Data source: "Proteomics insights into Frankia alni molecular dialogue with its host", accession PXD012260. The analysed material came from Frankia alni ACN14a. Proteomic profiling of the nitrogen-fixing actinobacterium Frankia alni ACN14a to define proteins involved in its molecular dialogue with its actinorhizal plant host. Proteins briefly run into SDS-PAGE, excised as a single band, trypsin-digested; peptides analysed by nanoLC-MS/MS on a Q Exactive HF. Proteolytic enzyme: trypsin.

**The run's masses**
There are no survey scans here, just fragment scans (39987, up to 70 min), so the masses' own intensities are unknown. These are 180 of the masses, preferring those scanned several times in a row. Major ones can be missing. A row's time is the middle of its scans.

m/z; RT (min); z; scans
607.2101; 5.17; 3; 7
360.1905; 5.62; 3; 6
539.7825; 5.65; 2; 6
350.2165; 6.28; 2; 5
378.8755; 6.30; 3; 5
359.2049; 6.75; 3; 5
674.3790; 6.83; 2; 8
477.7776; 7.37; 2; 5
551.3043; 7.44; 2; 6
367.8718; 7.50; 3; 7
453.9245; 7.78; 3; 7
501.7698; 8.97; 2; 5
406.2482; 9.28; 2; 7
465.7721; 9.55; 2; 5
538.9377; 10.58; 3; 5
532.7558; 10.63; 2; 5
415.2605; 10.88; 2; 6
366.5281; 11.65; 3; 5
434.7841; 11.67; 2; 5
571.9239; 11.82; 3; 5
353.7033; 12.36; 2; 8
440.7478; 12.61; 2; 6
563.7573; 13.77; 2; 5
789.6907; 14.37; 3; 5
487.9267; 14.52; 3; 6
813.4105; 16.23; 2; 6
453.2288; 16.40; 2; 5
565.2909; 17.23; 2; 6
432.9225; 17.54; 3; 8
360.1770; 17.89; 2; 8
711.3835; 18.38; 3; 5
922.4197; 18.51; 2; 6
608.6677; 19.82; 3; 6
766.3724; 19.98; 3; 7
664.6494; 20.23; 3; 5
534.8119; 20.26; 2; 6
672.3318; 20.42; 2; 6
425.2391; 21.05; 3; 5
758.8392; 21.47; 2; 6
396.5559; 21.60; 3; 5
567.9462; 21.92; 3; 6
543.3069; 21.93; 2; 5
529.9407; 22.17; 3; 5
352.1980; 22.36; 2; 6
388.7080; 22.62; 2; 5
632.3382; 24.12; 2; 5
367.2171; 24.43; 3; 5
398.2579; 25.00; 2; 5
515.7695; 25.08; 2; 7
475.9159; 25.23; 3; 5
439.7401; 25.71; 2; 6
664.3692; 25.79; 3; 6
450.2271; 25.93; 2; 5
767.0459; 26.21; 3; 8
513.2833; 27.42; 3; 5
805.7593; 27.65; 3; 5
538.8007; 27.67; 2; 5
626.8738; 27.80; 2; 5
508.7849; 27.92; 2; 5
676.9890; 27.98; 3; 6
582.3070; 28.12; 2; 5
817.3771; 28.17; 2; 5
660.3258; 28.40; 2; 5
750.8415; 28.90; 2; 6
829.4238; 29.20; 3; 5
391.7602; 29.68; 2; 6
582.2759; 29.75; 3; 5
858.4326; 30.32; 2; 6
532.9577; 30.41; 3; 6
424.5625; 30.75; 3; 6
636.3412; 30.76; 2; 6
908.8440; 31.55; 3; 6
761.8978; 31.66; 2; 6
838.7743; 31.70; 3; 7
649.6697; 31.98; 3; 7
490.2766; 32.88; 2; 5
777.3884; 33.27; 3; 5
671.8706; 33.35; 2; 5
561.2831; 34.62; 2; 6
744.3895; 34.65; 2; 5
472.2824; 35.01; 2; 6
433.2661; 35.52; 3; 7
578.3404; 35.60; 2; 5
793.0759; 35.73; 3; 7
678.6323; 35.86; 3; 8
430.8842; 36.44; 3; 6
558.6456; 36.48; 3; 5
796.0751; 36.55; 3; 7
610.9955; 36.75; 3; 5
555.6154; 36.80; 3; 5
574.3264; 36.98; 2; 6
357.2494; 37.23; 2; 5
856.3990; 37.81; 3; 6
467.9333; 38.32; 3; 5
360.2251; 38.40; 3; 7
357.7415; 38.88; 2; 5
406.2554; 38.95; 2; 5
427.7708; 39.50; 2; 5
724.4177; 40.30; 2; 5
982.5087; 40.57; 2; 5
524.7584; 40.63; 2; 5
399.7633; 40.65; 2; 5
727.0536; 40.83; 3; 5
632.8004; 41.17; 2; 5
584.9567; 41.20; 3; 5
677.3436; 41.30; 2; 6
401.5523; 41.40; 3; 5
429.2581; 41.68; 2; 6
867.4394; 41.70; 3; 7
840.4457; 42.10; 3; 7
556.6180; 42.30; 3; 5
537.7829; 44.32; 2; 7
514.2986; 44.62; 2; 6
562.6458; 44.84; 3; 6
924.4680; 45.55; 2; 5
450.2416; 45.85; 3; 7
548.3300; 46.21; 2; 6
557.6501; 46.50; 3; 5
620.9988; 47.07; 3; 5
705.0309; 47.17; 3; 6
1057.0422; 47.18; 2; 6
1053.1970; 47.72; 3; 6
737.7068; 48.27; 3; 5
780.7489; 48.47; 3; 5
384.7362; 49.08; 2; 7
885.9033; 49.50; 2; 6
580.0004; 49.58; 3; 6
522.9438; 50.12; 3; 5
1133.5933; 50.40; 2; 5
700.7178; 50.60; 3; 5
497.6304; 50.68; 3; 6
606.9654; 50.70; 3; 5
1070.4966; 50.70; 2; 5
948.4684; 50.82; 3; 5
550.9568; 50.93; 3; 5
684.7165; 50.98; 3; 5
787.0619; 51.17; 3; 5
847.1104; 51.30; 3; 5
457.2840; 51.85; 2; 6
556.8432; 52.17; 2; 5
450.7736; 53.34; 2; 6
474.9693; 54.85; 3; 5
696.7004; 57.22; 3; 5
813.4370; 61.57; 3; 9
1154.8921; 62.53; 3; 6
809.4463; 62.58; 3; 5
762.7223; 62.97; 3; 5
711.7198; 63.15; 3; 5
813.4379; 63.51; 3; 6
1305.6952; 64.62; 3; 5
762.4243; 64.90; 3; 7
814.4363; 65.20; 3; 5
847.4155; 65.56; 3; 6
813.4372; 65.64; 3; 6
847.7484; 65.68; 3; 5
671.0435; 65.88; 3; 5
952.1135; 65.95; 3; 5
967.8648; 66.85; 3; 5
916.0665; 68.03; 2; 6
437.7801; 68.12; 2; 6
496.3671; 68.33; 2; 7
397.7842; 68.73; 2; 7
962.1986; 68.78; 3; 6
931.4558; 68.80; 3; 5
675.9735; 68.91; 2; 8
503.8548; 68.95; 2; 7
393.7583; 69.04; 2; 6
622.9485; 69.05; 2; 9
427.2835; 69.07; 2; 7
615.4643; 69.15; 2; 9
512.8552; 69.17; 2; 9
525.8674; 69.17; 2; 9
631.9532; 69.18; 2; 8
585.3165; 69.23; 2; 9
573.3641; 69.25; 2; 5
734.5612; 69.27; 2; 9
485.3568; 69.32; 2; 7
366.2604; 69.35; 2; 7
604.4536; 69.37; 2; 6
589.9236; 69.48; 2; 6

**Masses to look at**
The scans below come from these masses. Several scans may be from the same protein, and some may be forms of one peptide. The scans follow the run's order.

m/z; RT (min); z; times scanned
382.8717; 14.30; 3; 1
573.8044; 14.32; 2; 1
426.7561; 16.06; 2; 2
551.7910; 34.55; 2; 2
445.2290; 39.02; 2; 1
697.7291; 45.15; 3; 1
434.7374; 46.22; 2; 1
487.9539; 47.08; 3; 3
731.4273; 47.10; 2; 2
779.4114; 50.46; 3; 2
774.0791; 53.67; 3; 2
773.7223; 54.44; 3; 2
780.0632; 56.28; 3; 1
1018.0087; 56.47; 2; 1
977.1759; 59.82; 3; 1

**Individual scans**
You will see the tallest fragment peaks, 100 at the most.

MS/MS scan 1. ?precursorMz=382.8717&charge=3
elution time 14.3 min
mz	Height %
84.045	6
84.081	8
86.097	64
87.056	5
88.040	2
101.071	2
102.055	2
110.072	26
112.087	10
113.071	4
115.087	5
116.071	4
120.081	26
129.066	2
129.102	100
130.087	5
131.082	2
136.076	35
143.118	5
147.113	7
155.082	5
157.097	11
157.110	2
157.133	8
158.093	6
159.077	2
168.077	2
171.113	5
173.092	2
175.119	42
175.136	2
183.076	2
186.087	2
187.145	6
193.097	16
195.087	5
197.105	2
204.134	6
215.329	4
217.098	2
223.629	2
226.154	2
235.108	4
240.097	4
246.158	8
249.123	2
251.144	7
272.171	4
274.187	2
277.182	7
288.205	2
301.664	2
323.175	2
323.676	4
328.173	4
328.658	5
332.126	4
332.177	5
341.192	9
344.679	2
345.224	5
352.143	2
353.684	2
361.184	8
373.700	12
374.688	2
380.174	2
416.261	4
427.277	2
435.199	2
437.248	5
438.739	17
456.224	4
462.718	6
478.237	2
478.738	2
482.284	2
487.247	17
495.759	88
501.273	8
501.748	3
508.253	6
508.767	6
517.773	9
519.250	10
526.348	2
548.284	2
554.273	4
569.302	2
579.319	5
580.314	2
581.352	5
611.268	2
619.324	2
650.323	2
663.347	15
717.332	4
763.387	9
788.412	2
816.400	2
ID: GVNGRPEYVR
Match probability: 0.99
Ion assignments:
y1 +R	175.119
y2 +V	274.187
y3 +Y	437.248
y5 +PE	663.347
y5²⁺	332.177
y7²⁺ +GR	438.739
y8²⁺ +N	495.759
b2 +GV	157.097
y1-H2O	157.110
y1-NH3	158.093
y4-H2O	548.284
y5-H2O²⁺	323.175
y8-NH3²⁺	487.247
b9-NH3²⁺	478.237
a2	129.102
NGR internal	328.173
immonium E-H2O	84.045
immonium N	87.056
immonium E	102.055
immonium R-NH3	112.087
immonium Y	136.076
b9-NH3²⁺ iso1	478.738

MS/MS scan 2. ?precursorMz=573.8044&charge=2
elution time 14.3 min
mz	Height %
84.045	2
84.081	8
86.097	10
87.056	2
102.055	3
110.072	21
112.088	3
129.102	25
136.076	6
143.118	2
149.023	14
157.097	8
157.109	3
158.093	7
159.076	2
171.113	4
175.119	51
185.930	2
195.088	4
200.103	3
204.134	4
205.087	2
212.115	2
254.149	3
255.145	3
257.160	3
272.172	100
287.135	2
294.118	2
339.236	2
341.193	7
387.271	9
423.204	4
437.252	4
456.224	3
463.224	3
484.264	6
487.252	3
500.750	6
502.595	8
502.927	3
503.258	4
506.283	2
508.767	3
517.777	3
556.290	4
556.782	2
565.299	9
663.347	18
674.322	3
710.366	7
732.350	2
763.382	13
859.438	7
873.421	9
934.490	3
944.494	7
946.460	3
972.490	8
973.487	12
The same neutral mass as scan 1, at another charge and at about the same time. The peaks in common include scan 1's b2, y1, y3 and y5.
ID: GVNGRPEYVR
Match probability: 0.99
Ion assignments:
y1 +R	175.119
y3 +YV	437.252
y5 +PE	663.347
b2 +GV	157.097
b5 +NGR	484.264
b8 +PEY	873.421
b9 +V	972.490
y1-H2O	157.109
y1-NH3	158.093
y2-NH3	257.160
y7-NH3	859.438
y8-NH3	973.487
y8-NH3²⁺	487.252
a2	129.102
a9	944.494
immonium E-H2O	84.045
immonium N	87.056
immonium E	102.055
immonium R-NH3	112.088
immonium Y	136.076

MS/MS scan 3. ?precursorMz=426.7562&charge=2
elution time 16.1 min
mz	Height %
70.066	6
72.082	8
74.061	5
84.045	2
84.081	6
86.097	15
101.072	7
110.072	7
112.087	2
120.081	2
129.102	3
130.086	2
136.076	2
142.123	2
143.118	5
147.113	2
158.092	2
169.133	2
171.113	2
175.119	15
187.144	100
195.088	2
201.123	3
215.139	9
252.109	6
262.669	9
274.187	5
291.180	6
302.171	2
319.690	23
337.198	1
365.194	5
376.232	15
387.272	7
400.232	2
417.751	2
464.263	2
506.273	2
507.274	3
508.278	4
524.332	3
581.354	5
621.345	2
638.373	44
ID: TLGGHIVR
Match probability: 0.99
Ion assignments:
y1 +R	175.119
y2 +V	274.187
y3 +I	387.272
y4 +H	524.332
y4²⁺	262.669
y5 +G	581.354
y5²⁺	291.180
y6 +G	638.373
y6²⁺	319.690
y7²⁺ +L	376.232
b2 +TL	215.139
y1-NH3	158.092
y6-NH3	621.345
a1	74.061
a2	187.144
precursor-H2O²⁺	417.751
LG-CO internal	143.118
LG internal	171.113
GH internal	195.088
GGH internal	252.109
LGGH internal	365.194
immonium V	72.082
immonium L/I	86.097
immonium H	110.072
immonium R-NH3	112.087

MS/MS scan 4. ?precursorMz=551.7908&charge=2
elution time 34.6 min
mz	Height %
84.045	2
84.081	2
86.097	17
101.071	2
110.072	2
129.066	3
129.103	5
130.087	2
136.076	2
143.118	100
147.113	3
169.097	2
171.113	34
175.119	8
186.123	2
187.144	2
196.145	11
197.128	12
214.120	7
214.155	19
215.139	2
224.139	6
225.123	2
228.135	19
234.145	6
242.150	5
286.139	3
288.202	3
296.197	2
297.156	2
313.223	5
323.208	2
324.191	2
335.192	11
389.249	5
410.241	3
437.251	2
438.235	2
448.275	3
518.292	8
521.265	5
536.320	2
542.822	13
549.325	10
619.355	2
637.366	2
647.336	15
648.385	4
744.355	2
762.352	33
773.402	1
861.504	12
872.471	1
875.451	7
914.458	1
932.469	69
ID: AVGLDEETLR
Match probability: 0.99
Ion assignments:
y1 +R	175.119
y2 +L	288.202
y3 +T	389.249
y4 +E	518.292
y5 +E	647.336
y6 +D	762.352
y7 +L	875.451
y7²⁺	438.235
y8 +G	932.469
b2 +AV	171.113
b3 +G	228.135
y6-H2O	744.355
y8-H2O	914.458
b4-H2O	323.208
a2	143.118
TL-CO internal	187.144
TL-H2O internal	197.128
TL internal	215.139
GLD internal	286.139
immonium E-H2O	84.045
immonium L/I	86.097

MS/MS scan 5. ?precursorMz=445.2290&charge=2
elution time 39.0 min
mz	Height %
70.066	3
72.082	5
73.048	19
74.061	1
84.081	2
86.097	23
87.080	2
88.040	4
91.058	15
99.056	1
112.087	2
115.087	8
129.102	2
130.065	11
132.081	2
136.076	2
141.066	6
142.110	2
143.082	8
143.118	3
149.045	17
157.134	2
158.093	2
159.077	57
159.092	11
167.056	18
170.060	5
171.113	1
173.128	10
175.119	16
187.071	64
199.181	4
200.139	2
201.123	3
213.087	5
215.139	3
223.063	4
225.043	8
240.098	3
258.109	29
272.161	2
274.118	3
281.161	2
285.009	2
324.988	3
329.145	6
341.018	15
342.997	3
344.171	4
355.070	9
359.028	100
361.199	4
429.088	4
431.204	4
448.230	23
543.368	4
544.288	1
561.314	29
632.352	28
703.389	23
ID: DAAALSWR
Match probability: 0.99
Ion assignments:
y1 +R	175.119
y2 +W	361.199
y3 +S	448.230
y4 +L	561.314
y4²⁺	281.161
y5 +A	632.352
y6 +A	703.389
b2 +DA	187.071
b3 +A	258.109
b4 +A	329.145
y1-NH3	158.093
y2-NH3	344.171
y3-NH3	431.204
y4-NH3	544.288
b3-H2O	240.098
a1	88.040
a2	159.077
AA-CO internal	115.087
AA internal	143.082
LS-CO internal	173.128
LS internal	201.123
ALS internal	272.161
SW internal	274.118
immonium L/I	86.097
immonium R-NH3	112.087
immonium W	159.092

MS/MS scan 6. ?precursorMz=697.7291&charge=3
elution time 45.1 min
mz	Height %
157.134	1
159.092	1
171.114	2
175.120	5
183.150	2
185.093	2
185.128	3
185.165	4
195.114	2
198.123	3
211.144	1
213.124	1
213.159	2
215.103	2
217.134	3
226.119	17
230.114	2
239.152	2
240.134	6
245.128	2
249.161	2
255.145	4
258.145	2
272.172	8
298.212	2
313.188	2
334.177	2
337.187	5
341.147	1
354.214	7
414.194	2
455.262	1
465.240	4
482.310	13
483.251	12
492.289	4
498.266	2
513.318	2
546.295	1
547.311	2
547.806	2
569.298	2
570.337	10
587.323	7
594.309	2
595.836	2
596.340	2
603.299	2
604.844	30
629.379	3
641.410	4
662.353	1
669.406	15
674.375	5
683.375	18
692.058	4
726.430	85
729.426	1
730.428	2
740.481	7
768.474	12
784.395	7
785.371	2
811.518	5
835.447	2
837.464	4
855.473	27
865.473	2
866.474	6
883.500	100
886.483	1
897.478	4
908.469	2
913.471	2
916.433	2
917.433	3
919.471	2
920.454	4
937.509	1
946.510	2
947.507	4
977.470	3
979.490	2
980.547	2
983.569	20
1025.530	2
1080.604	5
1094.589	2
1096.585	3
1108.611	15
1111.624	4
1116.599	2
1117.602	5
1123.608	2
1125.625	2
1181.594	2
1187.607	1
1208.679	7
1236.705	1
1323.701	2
ID: RGLSVGVVDPQKEPFPLPR
Match probability: 0.99
Ion assignments:
y1 +R	175.120
y2 +P	272.172
y4 +PL	482.310
y5 +F	629.379
y6 +P	726.430
y7 +E	855.473
y8 +K	983.569
y8²⁺	492.289
y9 +Q	1111.624
y10 +P	1208.679
y10²⁺	604.844
y11 +D	1323.701
y11²⁺	662.353
b5	513.318
b6 +G	570.337
b7 +V	669.406
b8 +V	768.474
b9 +D	883.500
b10 +P	980.547
b11 +Q	1108.611
b12 +K	1236.705
b13²⁺ +E	683.375
y2-NH3	255.145
y7-H2O	837.464
y9-H2O²⁺	547.311
y9-NH3²⁺	547.806
y10-H2O²⁺	595.836
b9-NH3	866.474
b11-NH3²⁺	546.295
b13-H2O²⁺	674.375
a7	641.410
a8	740.481
precursor-NH3³⁺	692.058
GL internal	171.114
PL-CO internal	183.150
PQ-CO internal	198.123
PL internal	211.144
VD internal	215.103
PF-CO internal	217.134
PQ internal	226.119
KE-H2O internal	240.134
PF internal	245.128
KE internal	258.145
DPQ internal	341.147
PQK internal	354.214
y10-H2O²⁺ iso1	596.340

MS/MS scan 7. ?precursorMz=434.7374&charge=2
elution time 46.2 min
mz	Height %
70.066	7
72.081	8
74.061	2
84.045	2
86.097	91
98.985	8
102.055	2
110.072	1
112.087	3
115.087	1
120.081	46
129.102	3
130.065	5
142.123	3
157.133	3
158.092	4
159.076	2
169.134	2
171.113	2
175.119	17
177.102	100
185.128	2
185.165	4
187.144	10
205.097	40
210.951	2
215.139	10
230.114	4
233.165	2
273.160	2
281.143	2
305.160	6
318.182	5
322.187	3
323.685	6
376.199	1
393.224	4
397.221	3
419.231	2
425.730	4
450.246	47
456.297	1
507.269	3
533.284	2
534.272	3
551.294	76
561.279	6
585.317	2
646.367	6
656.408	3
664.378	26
ID: GFLTGAFR
Match probability: 0.99
Ion assignments:
y1 +R	175.119
y2 +F	322.187
y3 +A	393.224
y4 +G	450.246
y5 +T	551.294
y6 +L	664.378
b2 +GF	205.097
b3 +L	318.182
b4 +T	419.231
y1-NH3	158.092
y2-NH3	305.160
y3-NH3	376.199
y5-H2O	533.284
y5-NH3	534.272
y6-H2O	646.367
y6-H2O²⁺	323.685
y7-H2O²⁺	397.221
a2	177.102
precursor-H2O²⁺	425.730
TG internal	159.076
LT-CO internal	187.144
LT internal	215.139
TGA internal	230.114
immonium T	74.061
immonium L/I	86.097
immonium R-NH3	112.087
immonium F	120.081

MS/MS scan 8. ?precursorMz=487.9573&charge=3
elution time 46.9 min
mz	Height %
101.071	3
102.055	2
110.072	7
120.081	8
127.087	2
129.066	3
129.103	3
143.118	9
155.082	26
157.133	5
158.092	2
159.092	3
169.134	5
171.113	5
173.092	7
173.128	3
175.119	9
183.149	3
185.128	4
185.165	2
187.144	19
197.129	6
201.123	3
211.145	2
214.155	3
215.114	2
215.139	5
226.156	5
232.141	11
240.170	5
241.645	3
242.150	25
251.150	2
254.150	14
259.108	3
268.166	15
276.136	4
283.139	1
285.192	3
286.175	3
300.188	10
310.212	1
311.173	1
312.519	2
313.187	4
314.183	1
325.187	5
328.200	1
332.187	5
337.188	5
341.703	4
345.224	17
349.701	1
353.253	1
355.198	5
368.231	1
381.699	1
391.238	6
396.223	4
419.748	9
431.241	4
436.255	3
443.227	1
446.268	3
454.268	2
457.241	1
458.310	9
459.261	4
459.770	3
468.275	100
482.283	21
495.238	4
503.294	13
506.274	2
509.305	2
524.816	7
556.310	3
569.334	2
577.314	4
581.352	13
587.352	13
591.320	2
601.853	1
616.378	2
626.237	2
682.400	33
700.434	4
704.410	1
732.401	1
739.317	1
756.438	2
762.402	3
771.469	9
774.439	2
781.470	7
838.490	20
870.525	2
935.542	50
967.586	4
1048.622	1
ID: AGIATLPGVTVHLGR
Match probability: 0.99
Ion assignments:
y1 +R	175.119
y2 +G	232.141
y3 +L	345.224
y4 +H	482.283
y4²⁺	241.645
y5 +V	581.352
y6 +T	682.400
y6²⁺	341.703
y7 +V	781.470
y7²⁺	391.238
y8 +G	838.490
y8²⁺	419.748
y9 +P	935.542
y9²⁺	468.275
y10 +L	1048.622
y10²⁺	524.816
b2 +AG	129.066
b3 +I	242.150
b4 +A	313.187
y1-NH3	158.092
y2-NH3	215.114
y3-NH3	328.200
y12-H2O²⁺	601.853
b5-H2O	396.223
b6-H2O	509.305
a2	101.071
a3	214.155
a4	285.192
PG-CO internal	127.087
GI-CO internal	143.118
PG internal	155.082
IA-CO internal	157.133
GI internal	171.113
AT internal	173.092
VT-CO internal	173.128
LP-CO internal	183.149
IA internal	185.128
TL-CO internal	187.144
TL-H2O internal	197.129
VT internal	201.123
LP internal	211.145
TL internal	215.139
HL internal	251.150
PGV internal	254.150
LPG internal	268.166
IAT internal	286.175
PGVT internal	355.198
PGVTV internal	454.268
immonium H	110.072

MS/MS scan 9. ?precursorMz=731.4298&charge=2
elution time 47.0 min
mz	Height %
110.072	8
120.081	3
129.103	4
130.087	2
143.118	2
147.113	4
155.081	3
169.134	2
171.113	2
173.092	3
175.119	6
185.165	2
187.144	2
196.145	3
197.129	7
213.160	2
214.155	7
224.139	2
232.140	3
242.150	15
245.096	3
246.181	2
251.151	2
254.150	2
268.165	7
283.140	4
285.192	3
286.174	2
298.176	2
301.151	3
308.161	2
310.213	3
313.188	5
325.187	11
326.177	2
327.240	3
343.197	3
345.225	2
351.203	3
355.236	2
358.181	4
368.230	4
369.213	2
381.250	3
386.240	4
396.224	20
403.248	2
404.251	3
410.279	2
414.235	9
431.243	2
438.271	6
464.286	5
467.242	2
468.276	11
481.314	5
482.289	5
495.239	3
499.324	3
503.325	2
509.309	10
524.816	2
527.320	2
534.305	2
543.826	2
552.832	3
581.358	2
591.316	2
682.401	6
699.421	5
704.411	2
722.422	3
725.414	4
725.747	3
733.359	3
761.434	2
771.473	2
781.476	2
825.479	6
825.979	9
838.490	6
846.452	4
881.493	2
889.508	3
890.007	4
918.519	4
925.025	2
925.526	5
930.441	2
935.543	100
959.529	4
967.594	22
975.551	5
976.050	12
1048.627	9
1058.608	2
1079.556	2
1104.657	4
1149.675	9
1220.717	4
The same neutral mass as scan 8, in a different charge state and at about the same time. Recurring here: that scan's y5, y6, y7, y8, y9, y9²⁺, y10 and y10²⁺.
ID: AGIATLPGVTVHLGR
Match probability: 0.99
Ion assignments:
y1 +R	175.119
y2 +G	232.140
y3 +L	345.225
y4 +H	482.289
y5 +V	581.358
y6 +T	682.401
y7 +V	781.476
y8 +G	838.490
y9 +P	935.543
y9²⁺	468.276
y10 +L	1048.627
y10²⁺	524.816
y11 +T	1149.675
y12 +A	1220.717
b3 +AGI	242.150
b4 +A	313.188
b5 +T	414.235
b6 +L	527.320
y9-NH3	918.519
b3-H2O	224.139
b5-H2O	396.224
b6-H2O	509.309
a3	214.155
a4	285.192
a5	386.240
a6	499.324
precursor-H2O²⁺	722.422
GI-CO internal	143.118
PG internal	155.081
GI internal	171.113
AT internal	173.092
HL internal	251.151
PGV internal	254.150
LPG internal	268.165
IAT internal	286.174
GIAT internal	343.197
TLPG internal	369.213
immonium H	110.072
Another precursor seems to contribute: RYAGIGDIIVGTVK [z=2] - y1 147.113, y2 246.181, y4 404.251, b7 733.359, b8 846.452, b9 959.529

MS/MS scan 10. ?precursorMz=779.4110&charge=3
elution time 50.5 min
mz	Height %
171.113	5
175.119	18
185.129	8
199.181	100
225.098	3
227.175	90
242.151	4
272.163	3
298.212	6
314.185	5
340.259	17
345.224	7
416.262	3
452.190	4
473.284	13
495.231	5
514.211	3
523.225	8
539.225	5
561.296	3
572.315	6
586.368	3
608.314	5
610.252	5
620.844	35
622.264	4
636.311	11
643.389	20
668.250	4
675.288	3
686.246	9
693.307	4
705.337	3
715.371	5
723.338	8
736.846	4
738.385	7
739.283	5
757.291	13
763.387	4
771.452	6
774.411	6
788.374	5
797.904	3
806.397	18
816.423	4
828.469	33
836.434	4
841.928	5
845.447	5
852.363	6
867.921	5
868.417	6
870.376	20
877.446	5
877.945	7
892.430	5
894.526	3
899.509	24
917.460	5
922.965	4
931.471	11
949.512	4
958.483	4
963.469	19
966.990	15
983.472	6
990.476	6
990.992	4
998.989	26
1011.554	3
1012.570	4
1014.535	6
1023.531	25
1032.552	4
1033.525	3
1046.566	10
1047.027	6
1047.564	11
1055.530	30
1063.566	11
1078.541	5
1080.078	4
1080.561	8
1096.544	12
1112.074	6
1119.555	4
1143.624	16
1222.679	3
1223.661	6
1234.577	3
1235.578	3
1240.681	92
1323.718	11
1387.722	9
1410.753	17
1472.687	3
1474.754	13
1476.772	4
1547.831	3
ID: ILLAGDAAHSM[+15.9949]PPFAGQGLGAGLR
Match probability: 0.99
Ion assignments:
y1 +R	175.119
y3 +GL	345.224
y4 +A	416.262
y5 +G	473.284
y6 +L	586.368
y7 +G	643.389
y8 +Q	771.452
y9 +G	828.469
y10 +A	899.509
y11 +F	1046.566
y12 +P	1143.624
y12²⁺	572.315
y13 +P	1240.681
y13²⁺	620.844
y14 +M[+15.9949]	1387.722
y15 +S	1474.754
y17²⁺ +AH	841.928
y18²⁺ +A	877.446
y20²⁺ +GD	963.469
y21²⁺ +A	998.989
y22²⁺ +L	1055.530
y23²⁺ +L	1112.074
b2 +IL	227.175
b3 +L	340.259
b10	949.512
b11 +M[+15.9949]	1096.544
y13-NH3	1223.661
y14-CH4SO	1323.718
y15-CH4SO	1410.753
y18-CH4SO²⁺	845.447
y20-CH4SO²⁺	931.471
y21-CH4SO²⁺	966.990
y21-NH3²⁺	990.476
y22-CH4SO²⁺	1023.531
y22-NH3²⁺	1047.027
y23-CH4SO²⁺	1080.078
b11-CH4SO	1032.552
b11-H2O	1078.541
a2	199.181
LA internal	185.129
HS internal	225.098
LAG internal	242.151
LLA internal	298.212
y18²⁺ iso1	877.945
y11 iso1	1047.564
Another precursor seems to contribute: LGTTMVYVTHDQVEAMTLGDR [z=3] - b2 171.113, b3 272.163, y5 561.296, y10 1119.555, y11 1234.577, y13 1472.687

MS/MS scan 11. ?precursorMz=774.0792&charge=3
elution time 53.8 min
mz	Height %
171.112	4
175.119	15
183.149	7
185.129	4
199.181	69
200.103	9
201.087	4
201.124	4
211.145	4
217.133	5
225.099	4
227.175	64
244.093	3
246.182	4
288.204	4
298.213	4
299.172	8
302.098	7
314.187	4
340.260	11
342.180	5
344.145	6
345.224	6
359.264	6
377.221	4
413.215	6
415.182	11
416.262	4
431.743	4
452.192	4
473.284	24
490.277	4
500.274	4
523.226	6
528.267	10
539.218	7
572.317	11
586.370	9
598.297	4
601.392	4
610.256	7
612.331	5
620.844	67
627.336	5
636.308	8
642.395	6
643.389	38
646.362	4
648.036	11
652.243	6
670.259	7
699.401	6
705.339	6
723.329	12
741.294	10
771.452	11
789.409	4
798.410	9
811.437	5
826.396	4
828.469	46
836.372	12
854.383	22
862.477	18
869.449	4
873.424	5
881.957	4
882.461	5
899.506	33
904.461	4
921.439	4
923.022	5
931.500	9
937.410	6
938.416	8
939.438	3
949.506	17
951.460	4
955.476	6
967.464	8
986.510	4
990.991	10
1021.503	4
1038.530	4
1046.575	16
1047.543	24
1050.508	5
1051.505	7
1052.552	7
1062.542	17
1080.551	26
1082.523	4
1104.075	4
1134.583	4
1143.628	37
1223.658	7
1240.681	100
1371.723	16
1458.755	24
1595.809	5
Against scan 10, the neutral mass is about 16.00 Da lighter. Recurring here: that scan's y8, y9, y10, y11, y12, y12²⁺, y13 and y13²⁺. Moved by the same mass, divided by the ion's charge: that scan's b11 to 1080.551, y14 to 1371.723, y15 to 1458.755, y18²⁺ to 869.449, y20²⁺ to 955.476.
ID: ILLAGDAAHSMPPFAGQGLGAGLR
Match probability: 0.99
Ion assignments:
y1 +R	175.119
y2 +L	288.204
y3 +G	345.224
y4 +A	416.262
y5 +G	473.284
y6 +L	586.370
y7 +G	643.389
y8 +Q	771.452
y9 +G	828.469
y10 +A	899.506
y11 +F	1046.575
y12 +P	1143.628
y12²⁺	572.317
y13 +P	1240.681
y13²⁺	620.844
y14 +M	1371.723
y15 +S	1458.755
y16 +H	1595.809
y16²⁺	798.410
y18²⁺ +AA	869.449
y20²⁺ +GD	955.476
y21²⁺ +A	990.991
y23²⁺ +LL	1104.075
b2 +IL	227.175
b3 +L	340.260
b9	862.477
b9²⁺	431.743
b10 +S	949.506
b11 +M	1080.551
y9-NH3	811.437
y13-NH3	1223.658
y13-NH3²⁺	612.331
y16-H2O²⁺	789.409
y22-H2O²⁺	1038.530
b10-H2O	931.500
b11-H2O	1062.542
a2	199.181
a11	1052.552
GL internal	171.112
LA internal	185.129
HS internal	225.099
AGD internal	244.093
LLA internal	298.213
QGL internal	299.172
PPF internal	342.180
PPFAGQ internal	598.297

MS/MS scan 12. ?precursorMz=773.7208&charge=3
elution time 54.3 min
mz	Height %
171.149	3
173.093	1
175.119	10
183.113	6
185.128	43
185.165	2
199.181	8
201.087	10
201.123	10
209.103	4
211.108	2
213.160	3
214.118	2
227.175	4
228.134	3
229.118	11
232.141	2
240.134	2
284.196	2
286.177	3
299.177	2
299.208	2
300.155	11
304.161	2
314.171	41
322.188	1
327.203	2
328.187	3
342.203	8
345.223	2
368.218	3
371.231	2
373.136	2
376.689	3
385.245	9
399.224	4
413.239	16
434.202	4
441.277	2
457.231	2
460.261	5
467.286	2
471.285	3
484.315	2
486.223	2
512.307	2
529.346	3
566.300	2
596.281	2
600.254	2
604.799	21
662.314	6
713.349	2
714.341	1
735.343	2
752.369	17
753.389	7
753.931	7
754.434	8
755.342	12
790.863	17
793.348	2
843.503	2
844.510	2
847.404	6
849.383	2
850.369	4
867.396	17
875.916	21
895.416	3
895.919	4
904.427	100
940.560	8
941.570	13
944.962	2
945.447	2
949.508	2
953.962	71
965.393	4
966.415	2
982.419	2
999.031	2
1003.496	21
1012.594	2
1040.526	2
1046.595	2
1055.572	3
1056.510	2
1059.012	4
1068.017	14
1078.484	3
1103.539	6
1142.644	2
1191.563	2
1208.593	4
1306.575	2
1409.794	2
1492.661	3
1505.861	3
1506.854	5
ID: LAEVVGGLAGEDLLDDYERER
Match probability: 0.99
Ion assignments:
y1 +R	175.119
y2 +E	304.161
y3 +R	460.261
y5 +YE	752.369
y5²⁺	376.689
y6 +D	867.396
y6²⁺	434.202
y7 +D	982.419
y9 +LL	1208.593
y9²⁺	604.799
y10²⁺ +D	662.314
y12²⁺ +GE	755.342
y13²⁺ +A	790.863
y14²⁺ +L	847.404
y15²⁺ +G	875.916
y16²⁺ +G	904.427
y17²⁺ +V	953.962
y18²⁺ +V	1003.496
y19²⁺ +E	1068.017
y20²⁺ +A	1103.539
b2 +LA	185.128
b3 +E	314.171
b4 +V	413.239
b5 +V	512.307
y5-NH3	735.343
y6-H2O	849.383
y6-NH3	850.369
y7-NH3	965.393
y8-NH3	1078.484
y9-NH3	1191.563
y9-NH3²⁺	596.281
y12-NH3	1492.661
y16-H2O²⁺	895.416
y16-NH3²⁺	895.919
y17-H2O²⁺	944.962
y17-NH3²⁺	945.447
y19-H2O²⁺	1059.012
a3	286.177
a4	385.245
a5	484.315
AE-CO internal	173.093
LL-CO internal	199.181
AE internal	201.087
EV-CO internal	201.123
EV-H2O internal	211.108
VGG internal	214.118
LL internal	227.175
GGL internal	228.134
EV internal	229.118
AEV internal	300.155
VGGL internal	327.203
EVV internal	328.187
DLL internal	342.203
AGED internal	373.136
AEVV internal	399.224
DLLD internal	457.231

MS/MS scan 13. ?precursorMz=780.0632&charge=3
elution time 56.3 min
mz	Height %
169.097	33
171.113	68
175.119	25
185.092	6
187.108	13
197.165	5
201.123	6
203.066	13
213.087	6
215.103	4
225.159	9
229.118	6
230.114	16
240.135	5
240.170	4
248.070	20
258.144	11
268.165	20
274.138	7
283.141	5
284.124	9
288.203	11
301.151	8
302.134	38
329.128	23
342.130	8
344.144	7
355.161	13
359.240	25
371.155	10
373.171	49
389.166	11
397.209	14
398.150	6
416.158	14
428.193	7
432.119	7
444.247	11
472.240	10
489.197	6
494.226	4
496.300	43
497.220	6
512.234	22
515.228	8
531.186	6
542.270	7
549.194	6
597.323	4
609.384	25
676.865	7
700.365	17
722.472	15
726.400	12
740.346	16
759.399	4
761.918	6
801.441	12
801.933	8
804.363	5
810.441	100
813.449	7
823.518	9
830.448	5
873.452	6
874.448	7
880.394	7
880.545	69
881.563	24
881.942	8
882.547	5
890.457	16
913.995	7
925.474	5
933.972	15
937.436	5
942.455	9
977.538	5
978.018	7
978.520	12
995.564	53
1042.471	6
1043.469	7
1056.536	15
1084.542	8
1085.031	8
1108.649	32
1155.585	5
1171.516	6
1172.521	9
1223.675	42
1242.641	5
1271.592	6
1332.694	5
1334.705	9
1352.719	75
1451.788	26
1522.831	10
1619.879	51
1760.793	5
ID: AVSDVSC[+57.0215]PAVEDLDGTLLHALR
Match probability: 0.99
Ion assignments:
y1 +R	175.119
y2 +L	288.203
y3 +A	359.240
y4 +H	496.300
y5 +L	609.384
y6 +L	722.472
y7 +T	823.518
y8 +G	880.545
y9 +D	995.564
y10 +L	1108.649
y11 +D	1223.675
y12 +E	1352.719
y12²⁺	676.865
y13 +V	1451.788
y13²⁺	726.400
y14 +A	1522.831
y14²⁺	761.918
y15 +P	1619.879
y15²⁺	810.441
y16²⁺ +C[+57.0215]	890.457
y17²⁺ +S	933.972
y20²⁺ +SDV	1084.542
b2 +AV	171.113
b3 +S	258.144
b4 +D	373.171
b5 +V	472.240
y12-H2O	1334.705
y15-H2O²⁺	801.441
y15-NH3²⁺	801.933
y16-NH3²⁺	881.942
b3-H2O	240.135
b4-H2O	355.161
a5	444.247
PA internal	169.097
VS internal	187.108
VE-CO internal	201.123
SD internal	203.066
DV internal	215.103
VE internal	229.118
SC[+57.0215] internal	248.070
PAV internal	268.165
VSD-H2O internal	284.124
VSD internal	302.134
C[+57.0215]PA internal	329.128
VED internal	344.144
SDVS internal	389.166
PAVE internal	397.209
SC[+57.0215]PA internal	416.158
PAVED internal	512.234
Another precursor seems to contribute: SAAAYLPDEFVETHFDFYGR [z=3] - b3 230.114, b4 301.151, y4 542.270, y8 1042.471, y9 1171.516

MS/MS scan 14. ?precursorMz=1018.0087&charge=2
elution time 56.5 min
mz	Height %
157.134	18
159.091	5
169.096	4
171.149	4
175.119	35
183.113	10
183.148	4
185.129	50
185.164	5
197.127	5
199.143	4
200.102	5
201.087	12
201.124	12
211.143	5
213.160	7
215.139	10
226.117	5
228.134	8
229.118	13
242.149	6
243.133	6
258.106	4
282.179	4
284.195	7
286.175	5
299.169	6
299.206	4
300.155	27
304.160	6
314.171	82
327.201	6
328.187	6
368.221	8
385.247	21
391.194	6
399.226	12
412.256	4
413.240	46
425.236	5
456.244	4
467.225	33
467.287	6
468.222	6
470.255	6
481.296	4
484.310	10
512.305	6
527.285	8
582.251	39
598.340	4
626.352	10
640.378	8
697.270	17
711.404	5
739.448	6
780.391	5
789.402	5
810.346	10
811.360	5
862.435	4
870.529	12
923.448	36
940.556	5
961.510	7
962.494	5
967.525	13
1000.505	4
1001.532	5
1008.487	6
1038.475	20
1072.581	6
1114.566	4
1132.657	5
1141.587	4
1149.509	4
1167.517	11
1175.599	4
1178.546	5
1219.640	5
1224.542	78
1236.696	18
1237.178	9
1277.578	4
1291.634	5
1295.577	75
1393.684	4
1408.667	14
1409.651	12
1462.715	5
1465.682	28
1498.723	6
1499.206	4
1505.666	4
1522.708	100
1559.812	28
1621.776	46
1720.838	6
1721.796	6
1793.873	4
ID: LAEVVGGLAGEDLLDDYER with an M+1 precursor
Match probability: 0.99
Ion assignments:
y1 +R	175.119
y2 +E	304.160
y3 +Y	467.225
y4 +D	582.251
y7 +LLD	923.448
y8 +D	1038.475
y9 +E	1167.517
y10 +G	1224.542
y11 +A	1295.577
y12 +L	1408.667
y13 +G	1465.682
y14 +G	1522.708
y15 +V	1621.776
y16 +V	1720.838
b2 +LA	185.129
b3 +E	314.171
b4 +V	413.240
b5 +V	512.305
b7 +GG	626.352
y9-H2O	1149.509
y11-H2O	1277.578
y14-NH3	1505.666
a2	157.134
a3	286.175
a4	385.247
a5	484.310
VV-CO internal	171.149
VV internal	199.143
AE internal	201.087
EV-CO internal	201.124
GGL internal	228.134
EV internal	229.118
GLA internal	242.149
AEV internal	300.155
VGGL internal	327.201
EVV internal	328.187
AEVV internal	399.226

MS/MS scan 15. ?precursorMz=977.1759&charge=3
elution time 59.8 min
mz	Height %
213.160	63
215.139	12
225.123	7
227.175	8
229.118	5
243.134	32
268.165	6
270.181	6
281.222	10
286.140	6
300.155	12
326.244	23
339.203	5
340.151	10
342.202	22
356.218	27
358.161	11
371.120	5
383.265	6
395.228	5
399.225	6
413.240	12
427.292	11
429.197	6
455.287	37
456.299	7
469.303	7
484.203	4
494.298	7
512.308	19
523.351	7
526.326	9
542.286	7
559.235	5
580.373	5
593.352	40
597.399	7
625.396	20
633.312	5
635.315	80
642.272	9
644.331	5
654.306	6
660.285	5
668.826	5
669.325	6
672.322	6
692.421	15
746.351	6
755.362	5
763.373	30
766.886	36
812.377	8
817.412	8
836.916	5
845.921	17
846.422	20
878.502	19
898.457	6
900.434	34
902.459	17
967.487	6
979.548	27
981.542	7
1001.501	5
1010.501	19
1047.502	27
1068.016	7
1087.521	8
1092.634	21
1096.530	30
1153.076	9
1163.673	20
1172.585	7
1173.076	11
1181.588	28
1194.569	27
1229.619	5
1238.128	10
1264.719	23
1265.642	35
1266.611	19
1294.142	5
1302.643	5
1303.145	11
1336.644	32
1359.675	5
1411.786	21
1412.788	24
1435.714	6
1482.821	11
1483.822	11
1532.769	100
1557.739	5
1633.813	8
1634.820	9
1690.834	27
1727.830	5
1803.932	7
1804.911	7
ID: VLIELGLGDSELGTPVAAFFHQPSFER
Match probability: 0.99
Ion assignments:
y5	635.315
y6 +Q	763.373
y7 +H	900.434
y8 +F	1047.502
y9 +F	1194.569
y10²⁺ +A	633.312
y11 +A	1336.644
y11²⁺	668.826
y12 +V	1435.714
y13 +P	1532.769
y13²⁺	766.886
y14 +T	1633.813
y14²⁺	817.412
y15 +G	1690.834
y15²⁺	845.921
y16 +L	1803.932
y16²⁺	902.459
y18²⁺ +SE	1010.501
y19²⁺ +D	1068.016
y20²⁺ +G	1096.530
y21²⁺ +L	1153.076
y22²⁺ +G	1181.588
y23²⁺ +L	1238.128
y24²⁺ +E	1302.643
b2 +VL	213.160
b3 +I	326.244
b4 +E	455.287
b6 +LG	625.396
y6-NH3	746.351
y15-H2O²⁺	836.916
y18-H2O²⁺	1001.501
y20-H2O²⁺	1087.521
b10-H2O	979.548
a4	427.292
a6	597.399
LI internal	227.175
PVA internal	268.165
LGD internal	286.140
ELG internal	300.155
PVAA internal	339.203
LIE internal	356.218
IELG internal	413.240
LIEL internal	469.303
y11²⁺ iso1	669.325
y15²⁺ iso1	846.422
y24²⁺ iso1	1303.145
y14 iso1	1634.820
Another precursor seems to contribute: ELDLAFTALTWVPLHAR [z=2] - b2 243.134, b3 358.161, b5 542.286, y5 593.352, y6 692.421, y7 878.502, y9 1092.634, y10 1163.673, y11 1264.719, y12 1411.786, y13 1482.821

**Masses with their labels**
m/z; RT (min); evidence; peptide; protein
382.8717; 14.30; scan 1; GVNGRPEYVR; Aldo/keto reductase (Q0RNB2)
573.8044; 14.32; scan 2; GVNGRPEYVR; Aldo/keto reductase (Q0RNB2)
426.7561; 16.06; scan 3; TLGGHIVR; 3-(3-hydroxy-phenyl)propionate hydroxylase, FAD/NAD(P)-binding (Q0RNB5)
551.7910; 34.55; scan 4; AVGLDEETLR; 3-(3-hydroxy-phenyl)propionate hydroxylase, FAD/NAD(P)-binding (Q0RNB5)
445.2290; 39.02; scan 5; DAAALSWR; 3-(3-hydroxy-phenyl)propionate hydroxylase, FAD/NAD(P)-binding (Q0RNB5)
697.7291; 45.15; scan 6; RGLSVGVVDPQKEPFPLPR; 3-(3-hydroxy-phenyl)propionate hydroxylase, FAD/NAD(P)-binding (Q0RNB5)
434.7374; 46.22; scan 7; GFLTGAFR; Aldo/keto reductase (Q0RNB2)
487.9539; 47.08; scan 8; AGIATLPGVTVHLGR; 3-(3-hydroxy-phenyl)propionate hydroxylase, FAD/NAD(P)-binding (Q0RNB5)
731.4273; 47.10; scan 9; AGIATLPGVTVHLGR; 3-(3-hydroxy-phenyl)propionate hydroxylase, FAD/NAD(P)-binding (Q0RNB5)
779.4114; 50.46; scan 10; ILLAGDAAHSM[+15.9949]PPFAGQGLGAGLR; 3-(3-hydroxy-phenyl)propionate hydroxylase, FAD/NAD(P)-binding (Q0RNB5)
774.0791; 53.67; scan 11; ILLAGDAAHSMPPFAGQGLGAGLR; 3-(3-hydroxy-phenyl)propionate hydroxylase, FAD/NAD(P)-binding (Q0RNB5)
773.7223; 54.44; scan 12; LAEVVGGLAGEDLLDDYERER; 3-(3-hydroxy-phenyl)propionate hydroxylase, FAD/NAD(P)-binding (Q0RNB5)
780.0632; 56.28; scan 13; AVSDVSC[+57.0215]PAVEDLDGTLLHALR; 3-(3-hydroxy-phenyl)propionate hydroxylase, FAD/NAD(P)-binding (Q0RNB5)
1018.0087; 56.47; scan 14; LAEVVGGLAGEDLLDDYER with an M+1 precursor; 3-(3-hydroxy-phenyl)propionate hydroxylase, FAD/NAD(P)-binding (Q0RNB5)
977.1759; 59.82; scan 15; VLIELGLGDSELGTPVAAFFHQPSFER; 3-(3-hydroxy-phenyl)propionate hydroxylase, FAD/NAD(P)-binding (Q0RNB5)

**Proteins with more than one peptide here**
- Scans 1, 2 and 7: 2 peptides of Aldo/keto reductase (FRAAL2328, Q0RNB2). These scans cover residues 95-104 and 209-216 of its 325 residues.
- Scans 3, 4, 5, 6, 8, 9, 10, 11, 12, 13, 14 and 15: 10 peptides of 3-(3-hydroxy-phenyl)propionate hydroxylase, FAD/NAD(P)-binding (FRAAL2325, Q0RNB5). These scans cover residues 47-75, 105-131, 135-149, 320-372, 451-458 and 506-527 of its 565 residues.